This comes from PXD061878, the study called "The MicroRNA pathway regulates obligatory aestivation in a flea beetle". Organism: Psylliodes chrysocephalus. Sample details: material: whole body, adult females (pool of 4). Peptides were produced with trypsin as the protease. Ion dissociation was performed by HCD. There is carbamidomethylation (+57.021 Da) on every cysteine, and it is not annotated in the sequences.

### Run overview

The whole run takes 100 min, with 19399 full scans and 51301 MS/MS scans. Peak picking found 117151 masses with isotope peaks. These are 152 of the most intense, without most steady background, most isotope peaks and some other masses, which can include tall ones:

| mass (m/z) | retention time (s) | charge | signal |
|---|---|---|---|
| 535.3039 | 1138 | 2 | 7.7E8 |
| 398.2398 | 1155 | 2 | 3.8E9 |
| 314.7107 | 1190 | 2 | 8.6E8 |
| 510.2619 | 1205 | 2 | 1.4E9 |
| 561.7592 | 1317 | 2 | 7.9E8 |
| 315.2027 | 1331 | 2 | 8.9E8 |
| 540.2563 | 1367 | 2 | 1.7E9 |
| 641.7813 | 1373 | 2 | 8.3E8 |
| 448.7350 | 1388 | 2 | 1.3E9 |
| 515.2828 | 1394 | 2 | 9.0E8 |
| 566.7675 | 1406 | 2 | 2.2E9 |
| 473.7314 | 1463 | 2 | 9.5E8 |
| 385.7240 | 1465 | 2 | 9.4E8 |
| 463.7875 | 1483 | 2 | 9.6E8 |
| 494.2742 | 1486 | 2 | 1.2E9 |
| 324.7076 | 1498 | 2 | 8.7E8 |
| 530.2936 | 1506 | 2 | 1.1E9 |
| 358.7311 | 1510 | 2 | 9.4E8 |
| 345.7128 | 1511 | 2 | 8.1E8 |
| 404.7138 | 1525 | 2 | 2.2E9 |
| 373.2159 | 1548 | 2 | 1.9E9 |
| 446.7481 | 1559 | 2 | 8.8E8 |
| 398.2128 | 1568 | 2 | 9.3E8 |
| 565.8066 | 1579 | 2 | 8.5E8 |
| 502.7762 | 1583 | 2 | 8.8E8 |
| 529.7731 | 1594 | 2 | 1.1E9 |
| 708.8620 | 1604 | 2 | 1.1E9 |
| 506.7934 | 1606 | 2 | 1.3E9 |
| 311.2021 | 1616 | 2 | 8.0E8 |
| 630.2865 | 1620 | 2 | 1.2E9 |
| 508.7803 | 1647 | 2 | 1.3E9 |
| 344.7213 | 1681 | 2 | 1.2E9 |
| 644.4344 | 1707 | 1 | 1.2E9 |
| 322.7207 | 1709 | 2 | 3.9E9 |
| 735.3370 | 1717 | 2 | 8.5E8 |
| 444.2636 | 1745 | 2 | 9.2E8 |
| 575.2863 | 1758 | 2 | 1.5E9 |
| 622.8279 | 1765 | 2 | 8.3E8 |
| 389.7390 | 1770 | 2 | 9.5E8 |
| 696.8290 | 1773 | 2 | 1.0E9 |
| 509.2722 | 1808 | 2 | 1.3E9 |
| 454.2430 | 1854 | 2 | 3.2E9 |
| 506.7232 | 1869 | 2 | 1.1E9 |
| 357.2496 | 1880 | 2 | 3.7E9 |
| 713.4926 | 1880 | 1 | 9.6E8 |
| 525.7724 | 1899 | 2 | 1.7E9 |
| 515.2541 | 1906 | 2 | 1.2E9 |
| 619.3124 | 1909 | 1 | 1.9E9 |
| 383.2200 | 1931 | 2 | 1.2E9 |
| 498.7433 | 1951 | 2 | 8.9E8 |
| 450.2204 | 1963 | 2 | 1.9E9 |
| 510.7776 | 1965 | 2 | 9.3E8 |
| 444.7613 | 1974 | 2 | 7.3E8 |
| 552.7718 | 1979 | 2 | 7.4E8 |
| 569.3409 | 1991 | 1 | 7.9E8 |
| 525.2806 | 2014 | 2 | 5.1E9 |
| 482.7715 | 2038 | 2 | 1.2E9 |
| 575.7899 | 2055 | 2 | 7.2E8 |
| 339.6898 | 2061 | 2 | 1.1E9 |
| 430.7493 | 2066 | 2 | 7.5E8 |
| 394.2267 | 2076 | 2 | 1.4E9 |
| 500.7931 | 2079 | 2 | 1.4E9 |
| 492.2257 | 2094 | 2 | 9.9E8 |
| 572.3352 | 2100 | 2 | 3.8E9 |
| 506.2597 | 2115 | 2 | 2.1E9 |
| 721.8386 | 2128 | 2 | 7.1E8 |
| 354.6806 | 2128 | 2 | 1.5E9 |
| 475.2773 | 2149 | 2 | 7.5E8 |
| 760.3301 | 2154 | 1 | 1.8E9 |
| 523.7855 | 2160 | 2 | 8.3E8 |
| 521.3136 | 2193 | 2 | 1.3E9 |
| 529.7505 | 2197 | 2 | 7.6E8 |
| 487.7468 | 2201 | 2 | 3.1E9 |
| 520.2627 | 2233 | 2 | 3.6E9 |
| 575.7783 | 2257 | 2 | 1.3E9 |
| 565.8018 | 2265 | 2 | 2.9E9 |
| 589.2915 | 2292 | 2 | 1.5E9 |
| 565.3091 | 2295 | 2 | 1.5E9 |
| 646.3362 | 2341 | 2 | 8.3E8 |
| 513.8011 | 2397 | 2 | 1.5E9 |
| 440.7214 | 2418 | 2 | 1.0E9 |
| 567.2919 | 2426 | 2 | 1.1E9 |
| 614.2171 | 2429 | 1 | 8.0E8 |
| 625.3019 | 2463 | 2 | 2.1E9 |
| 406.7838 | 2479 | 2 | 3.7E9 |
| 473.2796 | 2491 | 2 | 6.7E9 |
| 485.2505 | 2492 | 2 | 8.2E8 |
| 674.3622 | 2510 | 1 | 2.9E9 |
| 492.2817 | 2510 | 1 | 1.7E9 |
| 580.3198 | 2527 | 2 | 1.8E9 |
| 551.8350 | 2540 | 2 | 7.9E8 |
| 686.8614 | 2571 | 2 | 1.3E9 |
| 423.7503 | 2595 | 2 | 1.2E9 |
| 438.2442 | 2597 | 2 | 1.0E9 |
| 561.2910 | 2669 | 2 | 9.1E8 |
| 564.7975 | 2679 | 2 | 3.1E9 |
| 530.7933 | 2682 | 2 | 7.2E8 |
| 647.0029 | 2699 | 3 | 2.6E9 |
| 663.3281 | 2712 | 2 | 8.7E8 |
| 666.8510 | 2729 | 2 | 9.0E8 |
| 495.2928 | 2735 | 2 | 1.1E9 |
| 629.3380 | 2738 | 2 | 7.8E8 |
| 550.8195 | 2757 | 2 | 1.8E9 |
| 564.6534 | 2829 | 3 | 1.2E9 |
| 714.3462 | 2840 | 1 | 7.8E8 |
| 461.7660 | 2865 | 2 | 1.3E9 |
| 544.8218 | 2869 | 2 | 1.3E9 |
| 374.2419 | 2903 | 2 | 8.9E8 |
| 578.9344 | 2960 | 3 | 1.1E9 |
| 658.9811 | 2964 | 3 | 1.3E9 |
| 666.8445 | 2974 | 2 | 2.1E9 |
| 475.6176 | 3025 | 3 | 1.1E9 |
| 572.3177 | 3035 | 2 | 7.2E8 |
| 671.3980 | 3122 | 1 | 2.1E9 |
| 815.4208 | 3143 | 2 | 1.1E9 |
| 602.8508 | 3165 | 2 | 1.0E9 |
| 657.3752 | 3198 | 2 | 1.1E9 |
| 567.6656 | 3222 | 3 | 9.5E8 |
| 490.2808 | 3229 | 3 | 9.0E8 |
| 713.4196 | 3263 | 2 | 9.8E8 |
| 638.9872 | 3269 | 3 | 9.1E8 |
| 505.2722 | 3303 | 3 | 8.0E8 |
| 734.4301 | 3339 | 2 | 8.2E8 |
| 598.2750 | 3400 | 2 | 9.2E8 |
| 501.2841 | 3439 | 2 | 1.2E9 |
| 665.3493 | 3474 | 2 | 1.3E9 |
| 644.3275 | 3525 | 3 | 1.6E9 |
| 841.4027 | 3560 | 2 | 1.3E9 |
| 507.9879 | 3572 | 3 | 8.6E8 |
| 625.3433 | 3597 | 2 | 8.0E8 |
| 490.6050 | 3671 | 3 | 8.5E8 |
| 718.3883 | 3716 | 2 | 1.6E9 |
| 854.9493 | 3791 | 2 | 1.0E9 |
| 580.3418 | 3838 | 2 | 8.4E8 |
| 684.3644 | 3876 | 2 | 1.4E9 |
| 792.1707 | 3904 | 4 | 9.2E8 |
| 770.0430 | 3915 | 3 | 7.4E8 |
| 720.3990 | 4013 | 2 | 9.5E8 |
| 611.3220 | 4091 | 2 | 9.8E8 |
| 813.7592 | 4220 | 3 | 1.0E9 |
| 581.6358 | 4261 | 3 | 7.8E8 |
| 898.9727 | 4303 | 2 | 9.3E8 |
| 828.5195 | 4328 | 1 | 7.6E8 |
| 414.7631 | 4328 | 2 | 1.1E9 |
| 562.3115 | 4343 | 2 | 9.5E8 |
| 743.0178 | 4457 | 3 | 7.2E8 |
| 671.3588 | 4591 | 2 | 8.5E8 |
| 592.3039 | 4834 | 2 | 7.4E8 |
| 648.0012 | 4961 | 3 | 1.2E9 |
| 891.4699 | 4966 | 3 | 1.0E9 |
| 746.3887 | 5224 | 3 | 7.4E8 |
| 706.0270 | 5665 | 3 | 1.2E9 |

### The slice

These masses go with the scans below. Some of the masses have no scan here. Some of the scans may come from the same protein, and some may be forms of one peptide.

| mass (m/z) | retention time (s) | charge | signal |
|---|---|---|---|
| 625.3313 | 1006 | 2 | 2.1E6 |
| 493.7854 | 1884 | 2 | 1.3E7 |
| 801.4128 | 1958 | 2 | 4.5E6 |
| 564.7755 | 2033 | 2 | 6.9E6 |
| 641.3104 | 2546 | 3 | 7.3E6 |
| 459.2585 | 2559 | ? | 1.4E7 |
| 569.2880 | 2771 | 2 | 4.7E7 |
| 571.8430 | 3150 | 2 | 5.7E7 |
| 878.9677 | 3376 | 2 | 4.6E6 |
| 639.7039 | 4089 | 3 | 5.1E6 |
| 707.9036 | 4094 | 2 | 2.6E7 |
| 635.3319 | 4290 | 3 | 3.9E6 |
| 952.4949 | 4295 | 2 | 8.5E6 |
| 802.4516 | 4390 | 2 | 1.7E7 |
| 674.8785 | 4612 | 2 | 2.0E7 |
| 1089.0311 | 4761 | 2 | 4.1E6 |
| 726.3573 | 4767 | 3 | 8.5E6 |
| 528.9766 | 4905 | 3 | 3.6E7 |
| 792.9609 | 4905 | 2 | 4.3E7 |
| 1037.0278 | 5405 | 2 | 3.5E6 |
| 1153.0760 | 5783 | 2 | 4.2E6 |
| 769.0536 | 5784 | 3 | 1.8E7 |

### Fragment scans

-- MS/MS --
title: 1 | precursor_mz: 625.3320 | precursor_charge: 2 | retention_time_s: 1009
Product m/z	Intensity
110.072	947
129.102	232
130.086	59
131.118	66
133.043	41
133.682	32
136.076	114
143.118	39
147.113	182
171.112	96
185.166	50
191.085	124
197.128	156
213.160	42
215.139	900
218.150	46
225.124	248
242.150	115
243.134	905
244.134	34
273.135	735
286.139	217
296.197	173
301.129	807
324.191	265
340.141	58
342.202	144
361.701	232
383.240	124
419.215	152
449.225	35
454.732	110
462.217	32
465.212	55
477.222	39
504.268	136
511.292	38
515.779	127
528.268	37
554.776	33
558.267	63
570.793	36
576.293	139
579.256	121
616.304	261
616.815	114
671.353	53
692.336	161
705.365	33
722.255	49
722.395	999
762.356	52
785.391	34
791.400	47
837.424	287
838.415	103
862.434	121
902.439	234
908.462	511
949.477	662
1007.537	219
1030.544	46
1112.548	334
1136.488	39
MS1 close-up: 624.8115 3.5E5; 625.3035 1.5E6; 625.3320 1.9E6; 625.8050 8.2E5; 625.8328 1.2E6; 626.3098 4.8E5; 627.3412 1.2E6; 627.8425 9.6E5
Putative peptide: ELVADPNQHVK
Confidence: 99%
Protein: Protein phosphatase PP2A regulatory subunit A (PSYICH_LOCUS15437, A0A9P0D5U4)
Peak labels:
110.072 H immonium
129.102 y1-H2O
130.086 y1-NH3
143.118 int(VA-CO)
147.113 y1
171.112 int(VA)
185.166 int(LV-CO)
213.160 int(LV)
215.139 a2
225.124 b2-H2O
243.134 b2
286.139 int(VAD)
324.191 b3-H2O
342.202 b3
361.701 y6++
383.240 y3
419.215 y7++
454.732 y8++
477.222 int(PNQH)
504.268 y9++
528.268 b5
576.293 int(PNQHV)
616.815 parent-NH3++
705.365 y6-NH3
722.395 y6
837.424 y7
908.462 y8
1007.537 y9

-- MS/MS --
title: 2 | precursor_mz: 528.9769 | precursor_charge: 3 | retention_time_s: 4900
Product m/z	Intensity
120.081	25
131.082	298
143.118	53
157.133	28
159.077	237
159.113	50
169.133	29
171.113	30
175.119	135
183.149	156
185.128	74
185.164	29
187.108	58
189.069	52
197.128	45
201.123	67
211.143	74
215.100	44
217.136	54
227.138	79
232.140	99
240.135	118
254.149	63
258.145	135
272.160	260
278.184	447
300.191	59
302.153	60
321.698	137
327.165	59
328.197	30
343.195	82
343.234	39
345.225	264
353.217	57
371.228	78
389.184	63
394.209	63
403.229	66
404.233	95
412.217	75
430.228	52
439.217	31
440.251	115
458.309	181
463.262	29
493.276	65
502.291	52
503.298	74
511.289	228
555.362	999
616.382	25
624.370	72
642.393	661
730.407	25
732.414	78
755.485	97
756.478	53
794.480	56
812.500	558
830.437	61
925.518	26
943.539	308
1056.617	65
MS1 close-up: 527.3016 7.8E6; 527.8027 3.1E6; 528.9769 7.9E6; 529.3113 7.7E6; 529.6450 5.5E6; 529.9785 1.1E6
Putative peptide: SALASVIMGLSPILGR
Confidence: 99%
Protein: Protein phosphatase PP2A regulatory subunit A (PSYICH_LOCUS15437, A0A9P0D5U4)
Peak labels:
131.082 a2
143.118 int(GL-CO)
157.133 int(AL-CO)
159.077 b2
159.113 int(SV-CO)
171.113 int(GL)
175.119 y1
183.149 int(PI-CO)
185.128 int(AL)
187.108 int(SV)
189.069 int(MG)
201.123 int(LS)
211.143 int(PI)
232.140 y2
240.135 int(ASV-H2O)
254.149 b3-H2O
258.145 int(ASV)
272.160 b3
278.184 y5++
300.191 int(SVI)
302.153 int(IMG)
321.698 y6++
328.197 y3-NH3
343.195 b4
345.225 y3
371.228 int(LASV)
389.184 int(MGLS)
412.217 b5-H2O
430.228 b5
458.309 y4
463.262 y9-H2O++
511.289 b6-H2O
555.362 y5
624.370 b7-H2O
642.393 b7
755.485 y7
794.480 y8-H2O
812.500 y8
830.437 b9
925.518 b10-H2O
943.539 b10
1056.617 y10

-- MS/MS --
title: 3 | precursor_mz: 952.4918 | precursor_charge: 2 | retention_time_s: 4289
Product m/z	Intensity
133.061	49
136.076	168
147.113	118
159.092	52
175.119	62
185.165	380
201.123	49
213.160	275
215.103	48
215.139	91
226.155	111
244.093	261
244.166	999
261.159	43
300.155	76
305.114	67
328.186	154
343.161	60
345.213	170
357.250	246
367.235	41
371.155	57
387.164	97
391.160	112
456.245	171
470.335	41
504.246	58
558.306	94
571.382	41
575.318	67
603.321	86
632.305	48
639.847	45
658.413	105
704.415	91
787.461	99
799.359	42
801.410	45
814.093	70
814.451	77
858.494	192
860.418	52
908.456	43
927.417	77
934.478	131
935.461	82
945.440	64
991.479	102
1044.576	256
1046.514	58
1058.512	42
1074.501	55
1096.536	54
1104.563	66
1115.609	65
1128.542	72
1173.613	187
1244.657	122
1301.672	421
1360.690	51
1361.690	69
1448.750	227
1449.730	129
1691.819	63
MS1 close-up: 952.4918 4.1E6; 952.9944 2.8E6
Putative peptide: LVDQFGAEWAESTIIPK
Confidence: 99%
Protein: Protein phosphatase PP2A regulatory subunit A (PSYICH_LOCUS15437, A0A9P0D5U4)
Peak labels:
147.113 y1
159.092 W immonium
185.165 a2
213.160 b2
215.103 int(VD)
215.139 int(TI)
226.155 y2-H2O
244.093 int(DQ)
244.166 y2
328.186 b3
343.161 int(VDQ)
357.250 y3
387.164 int(AEW)
391.160 int(DQF)
456.245 b4
470.335 y4
571.382 y5
575.318 a5
603.321 b5
658.413 y6
787.461 y7
858.494 y8
860.418 b8
1044.576 y9
1173.613 y10
1244.657 y11
1301.672 y12
1448.750 y13
1691.819 y15

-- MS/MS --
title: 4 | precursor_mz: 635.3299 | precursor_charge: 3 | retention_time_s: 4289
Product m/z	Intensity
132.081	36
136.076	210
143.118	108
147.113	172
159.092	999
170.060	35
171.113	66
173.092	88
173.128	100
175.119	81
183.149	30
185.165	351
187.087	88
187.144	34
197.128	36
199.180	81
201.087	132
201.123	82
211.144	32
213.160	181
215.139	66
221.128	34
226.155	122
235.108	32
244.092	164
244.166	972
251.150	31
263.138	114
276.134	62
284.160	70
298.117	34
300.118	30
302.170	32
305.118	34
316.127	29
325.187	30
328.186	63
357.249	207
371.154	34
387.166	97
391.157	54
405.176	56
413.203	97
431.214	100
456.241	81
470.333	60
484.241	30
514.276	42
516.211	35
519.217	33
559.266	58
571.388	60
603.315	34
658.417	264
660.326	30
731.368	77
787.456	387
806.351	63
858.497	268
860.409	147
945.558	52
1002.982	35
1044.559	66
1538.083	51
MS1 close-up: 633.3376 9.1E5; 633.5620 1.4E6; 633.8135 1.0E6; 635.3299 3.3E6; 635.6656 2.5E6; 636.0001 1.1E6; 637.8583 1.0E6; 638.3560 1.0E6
The same neutral mass as scan 3, at another charge and at about the same time. The peaks in common include that scan's y2, y3, y4, y5, y6, y7, y8 and y9.
Putative peptide: LVDQFGAEWAESTIIPK
Confidence: 99%
Protein: Protein phosphatase PP2A regulatory subunit A (PSYICH_LOCUS15437, A0A9P0D5U4)
Peak labels:
147.113 y1
159.092 W immonium
173.092 int(AE-CO)
183.149 int(IP-CO)
185.165 a2
187.144 int(TI-CO)
197.128 int(TI-H2O)
201.087 int(AE)
211.144 int(IP)
213.160 b2
215.139 int(TI)
226.155 y2-H2O
244.092 int(DQ)
244.166 y2
276.134 int(QF)
284.160 int(STI-H2O)
298.117 int(EW-H2O)
302.170 int(STI)
316.127 int(EW)
328.186 b3
357.249 y3
387.166 int(AEW)
405.176 int(FGAE)
431.214 int(ESTI)
456.241 b4
470.333 y4
514.276 y9-NH3++
516.211 int(EWAE)
571.388 y5
603.315 b5
658.417 y6
660.326 b6
731.368 b7
787.456 y7
858.497 y8
860.409 b8
1044.559 y9

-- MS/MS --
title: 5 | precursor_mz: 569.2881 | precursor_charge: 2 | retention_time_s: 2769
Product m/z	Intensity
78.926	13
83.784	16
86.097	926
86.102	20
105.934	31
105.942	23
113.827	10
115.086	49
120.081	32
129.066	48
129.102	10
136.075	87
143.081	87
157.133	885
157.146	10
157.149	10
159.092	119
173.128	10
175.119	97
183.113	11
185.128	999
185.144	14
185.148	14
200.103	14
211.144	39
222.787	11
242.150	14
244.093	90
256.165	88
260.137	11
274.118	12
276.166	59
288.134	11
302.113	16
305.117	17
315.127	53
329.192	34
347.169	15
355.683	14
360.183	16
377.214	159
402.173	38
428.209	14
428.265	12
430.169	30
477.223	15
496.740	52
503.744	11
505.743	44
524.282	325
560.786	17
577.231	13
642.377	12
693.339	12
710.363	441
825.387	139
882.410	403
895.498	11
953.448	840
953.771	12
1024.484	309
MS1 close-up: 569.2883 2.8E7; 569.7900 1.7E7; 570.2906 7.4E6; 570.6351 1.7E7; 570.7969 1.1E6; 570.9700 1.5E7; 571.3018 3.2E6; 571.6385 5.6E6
Putative peptide: LAAGDWFTTR
Confidence: 99%
Protein: Protein phosphatase PP2A regulatory subunit A (PSYICH_LOCUS15437, A0A9P0D5U4)
Peak labels:
86.097 L/I immonium
115.086 int(AA-CO)
120.081 F immonium
129.066 int(AG)
143.081 int(AA)
157.133 a2
159.092 W immonium
175.119 y1
185.128 b2
200.103 int(AAG)
244.093 int(AGD)
256.165 b3
274.118 int(DW-CO)
276.166 y2
302.113 int(DW)
315.127 int(AAGD)
347.169 y5-NH3++
355.683 y5++
360.183 y3-NH3
377.214 y3
428.209 b5
430.169 int(AGDW)
477.223 y8++
503.744 y9-H2O++
524.282 y4
693.339 y5-NH3
710.363 y5
825.387 y6
882.410 y7
953.448 y8
1024.484 y9

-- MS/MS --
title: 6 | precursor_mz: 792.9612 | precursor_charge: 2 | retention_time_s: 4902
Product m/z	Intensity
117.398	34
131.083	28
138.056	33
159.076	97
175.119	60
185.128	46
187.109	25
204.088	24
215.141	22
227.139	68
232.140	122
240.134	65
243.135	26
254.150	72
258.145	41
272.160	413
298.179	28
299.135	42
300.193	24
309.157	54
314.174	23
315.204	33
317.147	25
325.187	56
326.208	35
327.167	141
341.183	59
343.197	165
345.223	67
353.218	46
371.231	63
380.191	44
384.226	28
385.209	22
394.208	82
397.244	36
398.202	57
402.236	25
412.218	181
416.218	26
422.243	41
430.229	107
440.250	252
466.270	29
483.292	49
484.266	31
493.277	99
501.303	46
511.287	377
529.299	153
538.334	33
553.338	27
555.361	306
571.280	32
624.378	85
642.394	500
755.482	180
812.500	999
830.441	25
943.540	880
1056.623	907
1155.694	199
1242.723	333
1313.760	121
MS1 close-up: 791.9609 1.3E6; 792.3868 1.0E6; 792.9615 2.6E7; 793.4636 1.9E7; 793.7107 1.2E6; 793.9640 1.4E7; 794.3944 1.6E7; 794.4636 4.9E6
The same neutral mass as scan 2, in a different charge state and at about the same time. Shared peaks include that scan's b10, y1, y2, y3, y5, y7, y8 and y10.
Putative peptide: SALASVIMGLSPILGR
Confidence: 99%
Protein: Protein phosphatase PP2A regulatory subunit A (PSYICH_LOCUS15437, A0A9P0D5U4)
Peak labels:
131.083 a2
159.076 b2
175.119 y1
185.128 int(AL)
187.109 int(SV)
232.140 y2
240.134 int(ASV-H2O)
254.150 b3-H2O
258.145 int(ASV)
272.160 b3
298.179 int(LSP)
300.193 int(SVI)
315.204 a4
325.187 b4-H2O
343.197 b4
345.223 y3
371.231 int(LASV)
402.236 a5
412.218 b5-H2O
430.229 b5
501.303 a6
511.287 b6-H2O
529.299 b6
538.334 y5-NH3
555.361 y5
624.378 b7-H2O
755.482 y7
812.500 y8
830.441 b9
943.540 b10
1056.623 y10
1155.694 y11
1242.723 y12
1313.760 y13

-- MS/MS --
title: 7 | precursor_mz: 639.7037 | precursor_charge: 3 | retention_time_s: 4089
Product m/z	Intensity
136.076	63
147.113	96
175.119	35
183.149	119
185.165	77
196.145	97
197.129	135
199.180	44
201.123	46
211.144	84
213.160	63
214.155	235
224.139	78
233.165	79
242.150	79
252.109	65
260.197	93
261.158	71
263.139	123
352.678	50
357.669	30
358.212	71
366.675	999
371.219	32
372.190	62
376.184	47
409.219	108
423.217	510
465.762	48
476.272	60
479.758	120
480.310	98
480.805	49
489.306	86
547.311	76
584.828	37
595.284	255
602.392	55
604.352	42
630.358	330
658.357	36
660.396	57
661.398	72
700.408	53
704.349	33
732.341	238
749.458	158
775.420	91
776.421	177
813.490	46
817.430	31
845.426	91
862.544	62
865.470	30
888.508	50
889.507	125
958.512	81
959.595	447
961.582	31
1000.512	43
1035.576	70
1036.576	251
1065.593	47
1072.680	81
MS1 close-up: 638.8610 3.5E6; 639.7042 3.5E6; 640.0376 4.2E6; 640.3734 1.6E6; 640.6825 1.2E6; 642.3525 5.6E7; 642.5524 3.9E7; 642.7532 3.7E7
Putative peptide: HNTIEHLLPLFLTQLK
Confidence: 99%
Protein: Protein phosphatase PP2A regulatory subunit A (PSYICH_LOCUS15437, A0A9P0D5U4)
Peak labels:
147.113 y1
183.149 int(LP-CO)
211.144 int(LP)
233.165 int(LF-CO)
252.109 b2
260.197 y2
261.158 int(LF)
357.669 b6-H2O++
358.212 int(PLF)
366.675 b6++
423.217 b7++
479.758 b8++
489.306 y4
584.828 b10++
595.284 b5
602.392 y5
658.357 b11++
700.408 int(PLFLTQ)
704.349 a6
732.341 b6
749.458 y6
817.430 a7
845.426 b7
862.544 y7
958.512 b8
959.595 y8
1072.680 y9
Another precursor seems to contribute: QIFLDIASELK, charge 2, m/z 638.86; its peaks: b2 242.150, y4 476.272, y5 547.311, y6 660.396, y7 775.420, y8 888.508, y9 1035.576

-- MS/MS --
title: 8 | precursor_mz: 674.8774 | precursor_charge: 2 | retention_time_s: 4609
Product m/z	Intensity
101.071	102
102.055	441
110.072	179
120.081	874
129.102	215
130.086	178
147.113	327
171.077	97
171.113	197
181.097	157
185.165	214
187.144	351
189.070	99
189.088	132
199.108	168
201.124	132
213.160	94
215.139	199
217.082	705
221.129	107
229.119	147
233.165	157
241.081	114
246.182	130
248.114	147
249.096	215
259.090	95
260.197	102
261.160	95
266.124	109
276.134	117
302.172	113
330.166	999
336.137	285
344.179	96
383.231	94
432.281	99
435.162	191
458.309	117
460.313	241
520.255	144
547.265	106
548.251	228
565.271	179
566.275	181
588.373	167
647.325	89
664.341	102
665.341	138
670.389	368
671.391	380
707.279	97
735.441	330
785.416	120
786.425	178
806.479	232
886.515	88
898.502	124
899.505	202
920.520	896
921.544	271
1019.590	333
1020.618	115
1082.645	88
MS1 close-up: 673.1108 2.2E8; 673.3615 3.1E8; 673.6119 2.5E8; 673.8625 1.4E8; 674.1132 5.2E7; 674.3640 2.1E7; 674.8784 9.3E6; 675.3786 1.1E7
Putative peptide: TDLVNAFQSLLK
Confidence: 99%
Protein: Protein phosphatase PP2A regulatory subunit A (PSYICH_LOCUS15437, A0A9P0D5U4)
Peak labels:
101.071 Q immonium
120.081 F immonium
129.102 y1-H2O
130.086 y1-NH3
147.113 y1
185.165 int(LV-CO)
189.088 a2
201.124 int(SL)
213.160 int(LV)
217.082 b2
229.119 int(DL)
260.197 y2
276.134 int(FQ)
302.172 a3
330.166 b3
460.313 y4
588.373 y5
735.441 y6
806.479 y7
920.520 y8
1019.590 y9

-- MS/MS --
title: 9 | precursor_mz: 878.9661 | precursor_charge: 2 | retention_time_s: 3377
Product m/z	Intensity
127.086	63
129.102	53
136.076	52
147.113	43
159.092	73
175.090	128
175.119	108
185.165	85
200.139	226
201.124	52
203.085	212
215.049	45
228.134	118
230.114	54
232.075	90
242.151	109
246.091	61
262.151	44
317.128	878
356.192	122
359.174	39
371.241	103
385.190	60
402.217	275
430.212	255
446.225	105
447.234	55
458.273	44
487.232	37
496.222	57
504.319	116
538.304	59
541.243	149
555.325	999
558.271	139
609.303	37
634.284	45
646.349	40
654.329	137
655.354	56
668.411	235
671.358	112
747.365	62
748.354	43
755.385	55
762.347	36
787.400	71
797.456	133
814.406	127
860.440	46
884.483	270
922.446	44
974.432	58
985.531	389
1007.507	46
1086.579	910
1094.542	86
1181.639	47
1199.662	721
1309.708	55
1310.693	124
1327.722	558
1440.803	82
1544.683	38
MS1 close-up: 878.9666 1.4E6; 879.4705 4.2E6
Putative peptide: AMNIQLTTSEIPSPVR
Confidence: 99%
Protein: RRM domain-containing protein (PSYICH_LOCUS11240, A0A9P0GEW9)
Peak labels:
175.090 a2
175.119 y1
200.139 int(NI-CO)
203.085 b2
228.134 int(NI)
242.151 int(IQ)
246.091 int(MN)
317.128 b3
356.192 int(NIQ)
359.174 int(MNI)
371.241 y3
402.217 a4
430.212 b4
458.273 y4
487.232 int(MNIQ)
538.304 y5-NH3
541.243 b5-NH3
555.325 y5
558.271 b5
654.329 b6-NH3
655.354 y12-H2O++
668.411 y6
671.358 b6
797.456 y7
884.483 y8
985.531 y9
1086.579 y10
1199.662 y11
1309.708 y12-H2O
1310.693 y12-NH3
1327.722 y12
1440.803 y13

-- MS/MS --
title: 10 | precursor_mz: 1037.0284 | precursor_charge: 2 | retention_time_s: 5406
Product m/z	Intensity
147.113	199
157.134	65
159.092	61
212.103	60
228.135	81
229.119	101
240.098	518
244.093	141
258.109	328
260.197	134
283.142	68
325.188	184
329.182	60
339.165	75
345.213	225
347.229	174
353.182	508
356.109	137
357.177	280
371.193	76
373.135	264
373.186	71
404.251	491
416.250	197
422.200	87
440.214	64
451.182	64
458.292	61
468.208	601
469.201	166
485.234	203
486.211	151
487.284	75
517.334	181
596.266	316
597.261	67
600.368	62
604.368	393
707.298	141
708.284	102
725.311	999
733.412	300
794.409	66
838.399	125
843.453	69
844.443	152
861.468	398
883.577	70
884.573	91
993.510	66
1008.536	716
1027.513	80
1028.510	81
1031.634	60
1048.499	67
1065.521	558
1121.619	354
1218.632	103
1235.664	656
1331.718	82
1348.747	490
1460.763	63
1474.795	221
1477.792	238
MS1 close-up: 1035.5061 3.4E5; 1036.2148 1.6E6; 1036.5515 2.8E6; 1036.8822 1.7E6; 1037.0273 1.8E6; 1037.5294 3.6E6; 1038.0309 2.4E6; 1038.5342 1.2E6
Putative peptide: [Gln->pyro-Glu]-QQLDQELNLFQESLGSLK
Confidence: 99%
Protein: Prefoldin subunit 5 (PSYICH_LOCUS13999, A0A9P0D9X1)
Peak labels:
147.113 y1
212.103 a2
228.135 int(LN)
229.119 int(LD)
240.098 b2
244.093 int(DQ)
258.109 int(QE)
260.197 y2
325.188 a3
347.229 y3
353.182 b3
357.177 int(QLD)
371.193 int(QEL)
373.135 int(DQE)
404.251 y4
440.214 a4
451.182 b4-NH3
468.208 b4
485.234 int(QLDQ)
517.334 y5
596.266 b5
604.368 y6
707.298 b6-H2O
708.284 b6-NH3
725.311 b6
733.412 y7
838.399 b7
843.453 y8-H2O
844.443 y8-NH3
861.468 y8
1008.536 y9
1028.510 parent-NH3++
1048.499 b9-NH3
1065.521 b9
1121.619 y10
1218.632 y11-NH3
1235.664 y11
1331.718 y12-NH3
1348.747 y12
1460.763 y13-NH3
1477.792 y13

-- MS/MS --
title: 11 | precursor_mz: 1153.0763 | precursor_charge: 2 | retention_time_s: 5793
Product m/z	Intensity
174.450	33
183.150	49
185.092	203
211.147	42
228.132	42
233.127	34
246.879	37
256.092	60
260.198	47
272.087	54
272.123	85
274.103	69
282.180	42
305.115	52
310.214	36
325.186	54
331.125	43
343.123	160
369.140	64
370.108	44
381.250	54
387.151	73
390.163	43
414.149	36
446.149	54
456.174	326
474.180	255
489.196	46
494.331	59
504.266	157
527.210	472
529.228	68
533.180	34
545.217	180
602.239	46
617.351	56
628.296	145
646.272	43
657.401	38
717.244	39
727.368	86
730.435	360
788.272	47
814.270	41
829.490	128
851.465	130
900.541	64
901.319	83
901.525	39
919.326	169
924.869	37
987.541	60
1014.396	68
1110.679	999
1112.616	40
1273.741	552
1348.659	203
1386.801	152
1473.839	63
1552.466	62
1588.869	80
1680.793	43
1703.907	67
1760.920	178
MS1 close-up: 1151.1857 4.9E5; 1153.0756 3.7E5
Putative peptide: [Acetyl]-AASDSAGDDSLYPIAVLIDELK
Confidence: 99%
Protein: Protein phosphatase PP2A regulatory subunit A (PSYICH_LOCUS15437, A0A9P0D5U4)
Peak labels:
185.092 b2
256.092 int(ASD-H2O)
260.198 y2
272.123 b3
274.103 int(ASD)
282.180 int(PIA)
331.125 int(DSAG)
369.140 b4-H2O
381.250 int(PIAV)
387.151 b4
456.174 b5-H2O
474.180 b5
494.331 int(PIAVL)
504.266 y4
527.210 b6-H2O
545.217 b6
602.239 b7
617.351 y5
730.435 y6
814.270 b9-H2O
829.490 y7
900.541 y8
901.319 b10-H2O
919.326 b10
1014.396 b11-H2O
1110.679 y10
1273.741 y11
1386.801 y12
1473.839 y13
1588.869 y14
1703.907 y15
1760.920 y16

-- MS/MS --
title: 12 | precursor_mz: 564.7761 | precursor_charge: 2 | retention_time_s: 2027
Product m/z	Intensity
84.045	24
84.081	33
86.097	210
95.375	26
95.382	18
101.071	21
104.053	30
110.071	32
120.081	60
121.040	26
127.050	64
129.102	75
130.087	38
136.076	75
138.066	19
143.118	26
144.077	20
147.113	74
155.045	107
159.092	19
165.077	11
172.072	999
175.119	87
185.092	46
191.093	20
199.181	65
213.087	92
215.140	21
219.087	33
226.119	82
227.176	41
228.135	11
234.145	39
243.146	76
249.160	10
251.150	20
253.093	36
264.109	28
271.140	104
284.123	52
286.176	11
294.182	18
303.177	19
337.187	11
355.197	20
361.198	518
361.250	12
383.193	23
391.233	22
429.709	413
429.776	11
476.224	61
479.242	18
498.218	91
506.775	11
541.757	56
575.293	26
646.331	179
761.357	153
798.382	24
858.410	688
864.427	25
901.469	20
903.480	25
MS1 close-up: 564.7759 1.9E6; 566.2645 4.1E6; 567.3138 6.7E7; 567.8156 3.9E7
Putative peptide: GNVPDAVDWR
Confidence: 99%
Protein: Uncharacterized protein (PSYICH_LOCUS2108, A0A9P0G7K0)
Peak labels:
144.077 a2
155.045 b2-NH3
159.092 W immonium
172.072 b2
175.119 y1
185.092 int(PD-CO)
213.087 int(PD)
243.146 a3
271.140 b3
284.123 int(PDA)
361.198 y2
383.193 int(VPDA)
429.709 y7++
476.224 y3
479.242 y8++
498.218 int(PDAVD)
575.293 y4
646.331 y5
761.357 y6
858.410 y7

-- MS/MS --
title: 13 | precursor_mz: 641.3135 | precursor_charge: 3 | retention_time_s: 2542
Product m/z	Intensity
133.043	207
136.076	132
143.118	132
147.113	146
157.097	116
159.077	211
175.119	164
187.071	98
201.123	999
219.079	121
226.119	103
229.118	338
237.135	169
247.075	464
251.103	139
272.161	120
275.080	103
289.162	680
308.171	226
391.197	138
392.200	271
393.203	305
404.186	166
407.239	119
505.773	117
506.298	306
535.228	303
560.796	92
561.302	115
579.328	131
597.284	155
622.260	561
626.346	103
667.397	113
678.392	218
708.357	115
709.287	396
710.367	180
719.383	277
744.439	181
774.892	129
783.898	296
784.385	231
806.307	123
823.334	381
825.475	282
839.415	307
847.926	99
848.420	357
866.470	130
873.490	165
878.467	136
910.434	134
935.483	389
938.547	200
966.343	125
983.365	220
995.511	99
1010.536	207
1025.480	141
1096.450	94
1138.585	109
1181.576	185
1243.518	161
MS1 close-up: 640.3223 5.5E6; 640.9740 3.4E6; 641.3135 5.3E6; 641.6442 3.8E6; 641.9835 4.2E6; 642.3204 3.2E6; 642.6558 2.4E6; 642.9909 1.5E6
Putative peptide: TGIAVHVFLCNSSMDNR with an M+1 precursor
Confidence: 90%
Protein: Homogentisate 1,2-dioxygenase (PSYICH_LOCUS9825, A0A9P0D0Z8)
Peak labels:
133.043 C(cam) immonium
159.077 b2
175.119 y1
272.161 b3
289.162 y2
308.171 int(AVH)
404.186 y3
407.239 int(AVHV)
535.228 y4
579.328 b6
622.260 y5
678.392 b7
709.287 y6
806.307 y7-NH3
823.334 y7
910.434 y16++
938.547 b9
966.343 y8-NH3
983.365 y8
1096.450 y9
1243.518 y10

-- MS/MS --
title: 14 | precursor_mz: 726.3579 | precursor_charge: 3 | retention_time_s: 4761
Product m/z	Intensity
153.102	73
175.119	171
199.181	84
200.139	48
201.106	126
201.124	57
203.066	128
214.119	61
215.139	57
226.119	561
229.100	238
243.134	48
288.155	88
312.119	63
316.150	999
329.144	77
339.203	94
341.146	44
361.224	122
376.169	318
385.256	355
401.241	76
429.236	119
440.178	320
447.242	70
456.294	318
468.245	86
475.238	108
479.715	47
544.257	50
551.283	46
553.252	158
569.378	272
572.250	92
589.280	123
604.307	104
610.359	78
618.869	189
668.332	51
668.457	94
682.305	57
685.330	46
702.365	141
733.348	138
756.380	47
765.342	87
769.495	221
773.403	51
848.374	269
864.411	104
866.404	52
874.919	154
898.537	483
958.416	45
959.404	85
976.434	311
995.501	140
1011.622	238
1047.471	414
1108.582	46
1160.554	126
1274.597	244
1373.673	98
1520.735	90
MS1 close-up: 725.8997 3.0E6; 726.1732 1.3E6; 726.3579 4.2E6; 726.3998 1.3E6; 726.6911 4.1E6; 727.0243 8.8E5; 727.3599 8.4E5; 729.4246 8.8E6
Putative peptide: SDLIPMFVNLAQDEQDSVR
Confidence: 99%
Protein: Protein phosphatase PP2A regulatory subunit A (PSYICH_LOCUS15437, A0A9P0D5U4)
Peak labels:
175.119 y1
203.066 b2
288.155 a3
316.150 b3
376.169 int(PMF)
401.241 a4
429.236 b4
475.238 int(PMFV)
479.715 y8-H2O++
589.280 int(PMFVN)
604.307 y5
702.365 int(PMFVNL)
733.348 y6
848.374 y7
866.404 y15-NH3++
874.919 y15++
958.416 y8-H2O
959.404 y8-NH3
976.434 y8
1047.471 y9
1160.554 y10
1274.597 y11
1373.673 y12
1520.735 y13

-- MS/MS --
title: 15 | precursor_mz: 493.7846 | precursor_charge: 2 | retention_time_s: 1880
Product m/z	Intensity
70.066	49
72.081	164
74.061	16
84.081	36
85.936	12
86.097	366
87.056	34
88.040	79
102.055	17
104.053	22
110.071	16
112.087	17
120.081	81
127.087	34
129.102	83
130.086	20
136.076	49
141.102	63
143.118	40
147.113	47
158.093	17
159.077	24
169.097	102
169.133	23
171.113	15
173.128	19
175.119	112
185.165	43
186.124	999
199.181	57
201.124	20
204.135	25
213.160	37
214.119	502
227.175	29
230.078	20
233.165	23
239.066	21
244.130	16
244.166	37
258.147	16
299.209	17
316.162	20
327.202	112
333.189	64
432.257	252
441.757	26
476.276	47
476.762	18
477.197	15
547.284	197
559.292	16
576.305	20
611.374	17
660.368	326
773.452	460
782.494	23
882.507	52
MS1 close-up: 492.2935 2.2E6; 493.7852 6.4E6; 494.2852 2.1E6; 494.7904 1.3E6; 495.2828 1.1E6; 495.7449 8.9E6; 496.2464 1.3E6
Putative peptide: NVIIDVGTR
Confidence: 99%
Protein: Prefoldin subunit 5 (PSYICH_LOCUS13999, A0A9P0D9X1)
Peak labels:
72.081 V immonium
74.061 T immonium
86.097 L/I immonium
87.056 a1
88.040 D immonium
112.087 R-NH3 immonium
158.093 y1-NH3
159.077 int(GT)
175.119 y1
185.165 int(VI-CO)
186.124 a2
199.181 int(II-CO)
213.160 int(VI)
214.119 b2
227.175 int(II)
258.147 int(VGT)
299.209 a3
316.162 y3-NH3
327.202 b3
333.189 y3
432.257 y4
547.284 y5
660.368 y6
773.452 y7

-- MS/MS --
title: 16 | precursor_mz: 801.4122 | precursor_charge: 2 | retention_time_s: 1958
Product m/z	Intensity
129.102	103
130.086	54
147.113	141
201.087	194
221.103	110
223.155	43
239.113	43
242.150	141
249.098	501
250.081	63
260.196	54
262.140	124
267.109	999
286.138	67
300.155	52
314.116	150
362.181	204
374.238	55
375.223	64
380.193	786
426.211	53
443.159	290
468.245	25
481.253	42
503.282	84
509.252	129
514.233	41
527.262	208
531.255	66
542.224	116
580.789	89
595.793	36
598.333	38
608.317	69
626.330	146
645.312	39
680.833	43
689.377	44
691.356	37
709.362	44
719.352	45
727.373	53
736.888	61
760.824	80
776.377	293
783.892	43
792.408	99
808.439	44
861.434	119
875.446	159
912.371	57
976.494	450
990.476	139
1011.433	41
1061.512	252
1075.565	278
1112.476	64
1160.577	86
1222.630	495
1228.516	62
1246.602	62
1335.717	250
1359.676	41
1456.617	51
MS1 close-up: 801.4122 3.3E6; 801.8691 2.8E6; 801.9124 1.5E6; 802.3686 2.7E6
Putative peptide: EHIFVTVGSEENLK
Confidence: 99%
Protein: Uncharacterized protein (PSYICH_LOCUS2108, A0A9P0G7K0)
Peak labels:
129.102 y1-H2O
130.086 y1-NH3
147.113 y1
239.113 a2
249.098 b2-H2O
260.196 y2
267.109 b2
362.181 b3-H2O
374.238 y3
380.193 b3
503.282 y4
509.252 b4-H2O
527.262 b4
598.333 a5
608.317 b5-H2O
626.330 b5
709.362 b6-H2O
719.352 y6
727.373 b6
736.888 y13++
776.377 y7
792.408 parent-H2O++
808.439 b7-H2O
875.446 y8
976.494 y9
1075.565 y10
1222.630 y11
1335.717 y12

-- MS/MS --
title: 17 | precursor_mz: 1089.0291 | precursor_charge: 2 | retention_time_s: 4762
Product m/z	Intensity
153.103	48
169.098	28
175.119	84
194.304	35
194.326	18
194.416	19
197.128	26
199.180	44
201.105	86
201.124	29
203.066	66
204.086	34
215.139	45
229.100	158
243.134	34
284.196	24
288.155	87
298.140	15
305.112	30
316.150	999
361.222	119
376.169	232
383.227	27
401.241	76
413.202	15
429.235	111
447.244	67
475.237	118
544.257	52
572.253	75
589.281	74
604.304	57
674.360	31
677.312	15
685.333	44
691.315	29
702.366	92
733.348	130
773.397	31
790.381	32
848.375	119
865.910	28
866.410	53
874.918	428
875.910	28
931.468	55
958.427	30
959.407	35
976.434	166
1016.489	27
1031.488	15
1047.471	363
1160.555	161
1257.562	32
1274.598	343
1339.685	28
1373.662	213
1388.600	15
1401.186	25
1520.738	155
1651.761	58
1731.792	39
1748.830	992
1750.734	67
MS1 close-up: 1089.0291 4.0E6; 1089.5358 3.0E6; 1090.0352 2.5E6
The same neutral mass as scan 14, at another charge and at about the same time. Recurring here: scan 14's y7, y8, y9, y10, y11, y12, y13 and y15++.
Putative peptide: SDLIPMFVNLAQDEQDSVR
Confidence: 99%
Protein: Protein phosphatase PP2A regulatory subunit A (PSYICH_LOCUS15437, A0A9P0D5U4)
Peak labels:
175.119 y1
201.105 int(PM-CO)
203.066 b2
229.100 int(PM)
288.155 a3
298.140 b3-H2O
316.150 b3
361.222 y3
376.169 int(PMF)
401.241 a4
429.235 b4
475.237 int(PMFV)
589.281 int(PMFVN)
604.304 y5
702.366 int(PMFVNL)
733.348 y6
848.375 y7
865.910 y15-H2O++
866.410 y15-NH3++
874.918 y15++
931.468 y16++
958.427 y8-H2O
959.407 y8-NH3
976.434 y8
1047.471 y9
1160.555 y10
1257.562 y11-NH3
1274.598 y11
1373.662 y12
1520.738 y13
1651.761 y14
1731.792 y15-NH3
1748.830 y15

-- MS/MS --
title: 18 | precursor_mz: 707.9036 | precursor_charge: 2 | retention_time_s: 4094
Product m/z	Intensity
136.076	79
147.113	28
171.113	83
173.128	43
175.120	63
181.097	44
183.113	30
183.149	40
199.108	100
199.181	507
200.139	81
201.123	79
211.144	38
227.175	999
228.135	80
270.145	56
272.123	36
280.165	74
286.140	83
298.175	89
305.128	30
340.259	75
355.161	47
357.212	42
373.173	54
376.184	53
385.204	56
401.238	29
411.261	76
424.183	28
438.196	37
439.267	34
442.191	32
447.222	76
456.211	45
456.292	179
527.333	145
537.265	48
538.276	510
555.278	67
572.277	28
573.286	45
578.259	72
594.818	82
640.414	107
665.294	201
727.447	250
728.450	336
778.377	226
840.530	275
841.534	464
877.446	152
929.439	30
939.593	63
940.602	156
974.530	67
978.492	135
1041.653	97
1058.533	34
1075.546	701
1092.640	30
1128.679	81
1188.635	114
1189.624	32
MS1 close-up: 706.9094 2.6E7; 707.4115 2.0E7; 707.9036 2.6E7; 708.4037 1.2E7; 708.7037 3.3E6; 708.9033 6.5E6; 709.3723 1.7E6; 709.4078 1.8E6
Putative peptide: LLLPTVLSMANDK
Confidence: 99%
Protein: Protein phosphatase PP2A regulatory subunit A (PSYICH_LOCUS15437, A0A9P0D5U4)
Peak labels:
147.113 y1
171.113 int(PT-CO)
173.128 int(TV-CO)
181.097 int(PT-H2O)
183.113 int(TV-H2O)
183.149 int(LP-CO)
199.108 int(PT)
199.181 a2
201.123 int(TV)
211.144 int(LP)
227.175 b2
280.165 int(PTV-H2O)
298.175 int(PTV)
340.259 b3
376.184 y3
401.238 int(TVLS)
411.261 int(LPTV)
447.222 y4
538.276 y10++
578.259 y5
594.818 y11++
665.294 y6
778.377 y7
877.446 y8
978.492 y9
1075.546 y10
1188.635 y11

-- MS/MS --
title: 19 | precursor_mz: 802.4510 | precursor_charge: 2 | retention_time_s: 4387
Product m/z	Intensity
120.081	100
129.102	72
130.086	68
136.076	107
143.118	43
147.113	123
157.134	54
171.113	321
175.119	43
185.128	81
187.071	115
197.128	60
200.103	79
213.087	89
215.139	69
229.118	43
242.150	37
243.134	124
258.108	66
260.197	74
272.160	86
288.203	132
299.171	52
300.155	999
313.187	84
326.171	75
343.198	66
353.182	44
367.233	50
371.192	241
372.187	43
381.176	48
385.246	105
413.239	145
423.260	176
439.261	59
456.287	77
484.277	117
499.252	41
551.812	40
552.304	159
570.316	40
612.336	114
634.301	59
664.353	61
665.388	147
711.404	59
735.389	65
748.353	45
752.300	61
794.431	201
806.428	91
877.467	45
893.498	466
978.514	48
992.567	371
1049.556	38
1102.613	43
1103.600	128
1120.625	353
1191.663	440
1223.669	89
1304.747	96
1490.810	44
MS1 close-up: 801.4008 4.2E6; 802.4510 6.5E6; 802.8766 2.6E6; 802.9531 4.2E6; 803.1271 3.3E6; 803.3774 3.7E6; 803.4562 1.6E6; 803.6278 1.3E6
Putative peptide: LGELAQVVELEYLK
Confidence: 99%
Protein: Protein phosphatase PP2A regulatory subunit A (PSYICH_LOCUS15437, A0A9P0D5U4)
Peak labels:
129.102 y1-H2O
130.086 y1-NH3
136.076 Y immonium
143.118 a2
147.113 y1
157.134 int(LA-CO)
171.113 b2
185.128 int(LA)
187.071 int(GE)
200.103 int(AQ)
215.139 int(EL-CO)
229.118 int(VE)
243.134 int(EL)
260.197 y2
272.160 a3
299.171 int(AQV)
300.155 b3
313.187 int(LAQ)
371.192 int(GELA)
385.246 a4
413.239 b4
423.260 y3
484.277 b5
551.812 y9-H2O++
552.304 y4
612.336 b6
665.388 y5
711.404 b7
794.431 y6
893.498 y7
992.567 y8
1102.613 y9-H2O
1103.600 y9-NH3
1120.625 y9
1191.663 y10
1304.747 y11
1490.810 y13

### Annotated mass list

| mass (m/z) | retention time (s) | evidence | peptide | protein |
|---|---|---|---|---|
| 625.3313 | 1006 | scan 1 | ELVADPNQHVK | Protein phosphatase PP2A regulatory subunit A (A0A9P0D5U4) |
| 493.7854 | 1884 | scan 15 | NVIIDVGTR | Prefoldin subunit 5 (A0A9P0D9X1) |
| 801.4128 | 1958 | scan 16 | EHIFVTVGSEENLK | Uncharacterized protein (A0A9P0G7K0) |
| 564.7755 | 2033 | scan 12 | GNVPDAVDWR | Uncharacterized protein (A0A9P0G7K0) |
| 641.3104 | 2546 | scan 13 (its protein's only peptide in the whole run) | TGIAVHVFLCNSSMDNR with an M+1 precursor | Homogentisate 1,2-dioxygenase (A0A9P0D0Z8) (rests on one peptide) |
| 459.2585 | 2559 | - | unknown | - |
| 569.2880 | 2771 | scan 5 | LAAGDWFTTR | Protein phosphatase PP2A regulatory subunit A (A0A9P0D5U4) |
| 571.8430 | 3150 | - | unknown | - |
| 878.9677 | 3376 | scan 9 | AMNIQLTTSEIPSPVR | RRM domain-containing protein (A0A9P0GEW9) |
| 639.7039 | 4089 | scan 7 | HNTIEHLLPLFLTQLK | Protein phosphatase PP2A regulatory subunit A (A0A9P0D5U4) |
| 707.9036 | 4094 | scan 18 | LLLPTVLSMANDK | Protein phosphatase PP2A regulatory subunit A (A0A9P0D5U4) |
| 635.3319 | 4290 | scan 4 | LVDQFGAEWAESTIIPK | Protein phosphatase PP2A regulatory subunit A (A0A9P0D5U4) |
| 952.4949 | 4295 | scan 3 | LVDQFGAEWAESTIIPK | Protein phosphatase PP2A regulatory subunit A (A0A9P0D5U4) |
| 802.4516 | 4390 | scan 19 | LGELAQVVELEYLK | Protein phosphatase PP2A regulatory subunit A (A0A9P0D5U4) |
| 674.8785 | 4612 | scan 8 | TDLVNAFQSLLK | Protein phosphatase PP2A regulatory subunit A (A0A9P0D5U4) |
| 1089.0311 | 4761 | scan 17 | SDLIPMFVNLAQDEQDSVR | Protein phosphatase PP2A regulatory subunit A (A0A9P0D5U4) |
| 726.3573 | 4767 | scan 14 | SDLIPMFVNLAQDEQDSVR | Protein phosphatase PP2A regulatory subunit A (A0A9P0D5U4) |
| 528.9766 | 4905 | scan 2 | SALASVIMGLSPILGR | Protein phosphatase PP2A regulatory subunit A (A0A9P0D5U4) |
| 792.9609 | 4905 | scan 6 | SALASVIMGLSPILGR | Protein phosphatase PP2A regulatory subunit A (A0A9P0D5U4) |
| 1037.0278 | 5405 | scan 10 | [Gln->pyro-Glu]-QQLDQELNLFQESLGSLK | Prefoldin subunit 5 (A0A9P0D9X1) |
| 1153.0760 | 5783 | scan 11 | [Acetyl]-AASDSAGDDSLYPIAVLIDELK | Protein phosphatase PP2A regulatory subunit A (A0A9P0D5U4) |
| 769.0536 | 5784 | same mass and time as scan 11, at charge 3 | [Acetyl]-AASDSAGDDSLYPIAVLIDELK | Protein phosphatase PP2A regulatory subunit A (A0A9P0D5U4) |

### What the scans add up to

- Scans 1, 2, 3, 4, 5, 6, 7, 8, 11, 14, 17, 18 and 19: 10 peptides of Protein phosphatase PP2A regulatory subunit A (PSYICH_LOCUS15437, A0A9P0D5U4). These scans cover residues 2-23, 137-146, 191-223, 283-294, 334-376, 471-487 and 522-534 of its 599 residues.
- Scans 10 and 15: 2 peptides of Prefoldin subunit 5 (PSYICH_LOCUS13999, A0A9P0D9X1). These scans cover residues 30-47 and 91-99 of its 161 residues.
- Scans 12 and 16: 2 peptides of Uncharacterized protein (PSYICH_LOCUS2108, A0A9P0G7K0). These scans cover residues 111-120 and 224-237 of its 330 residues.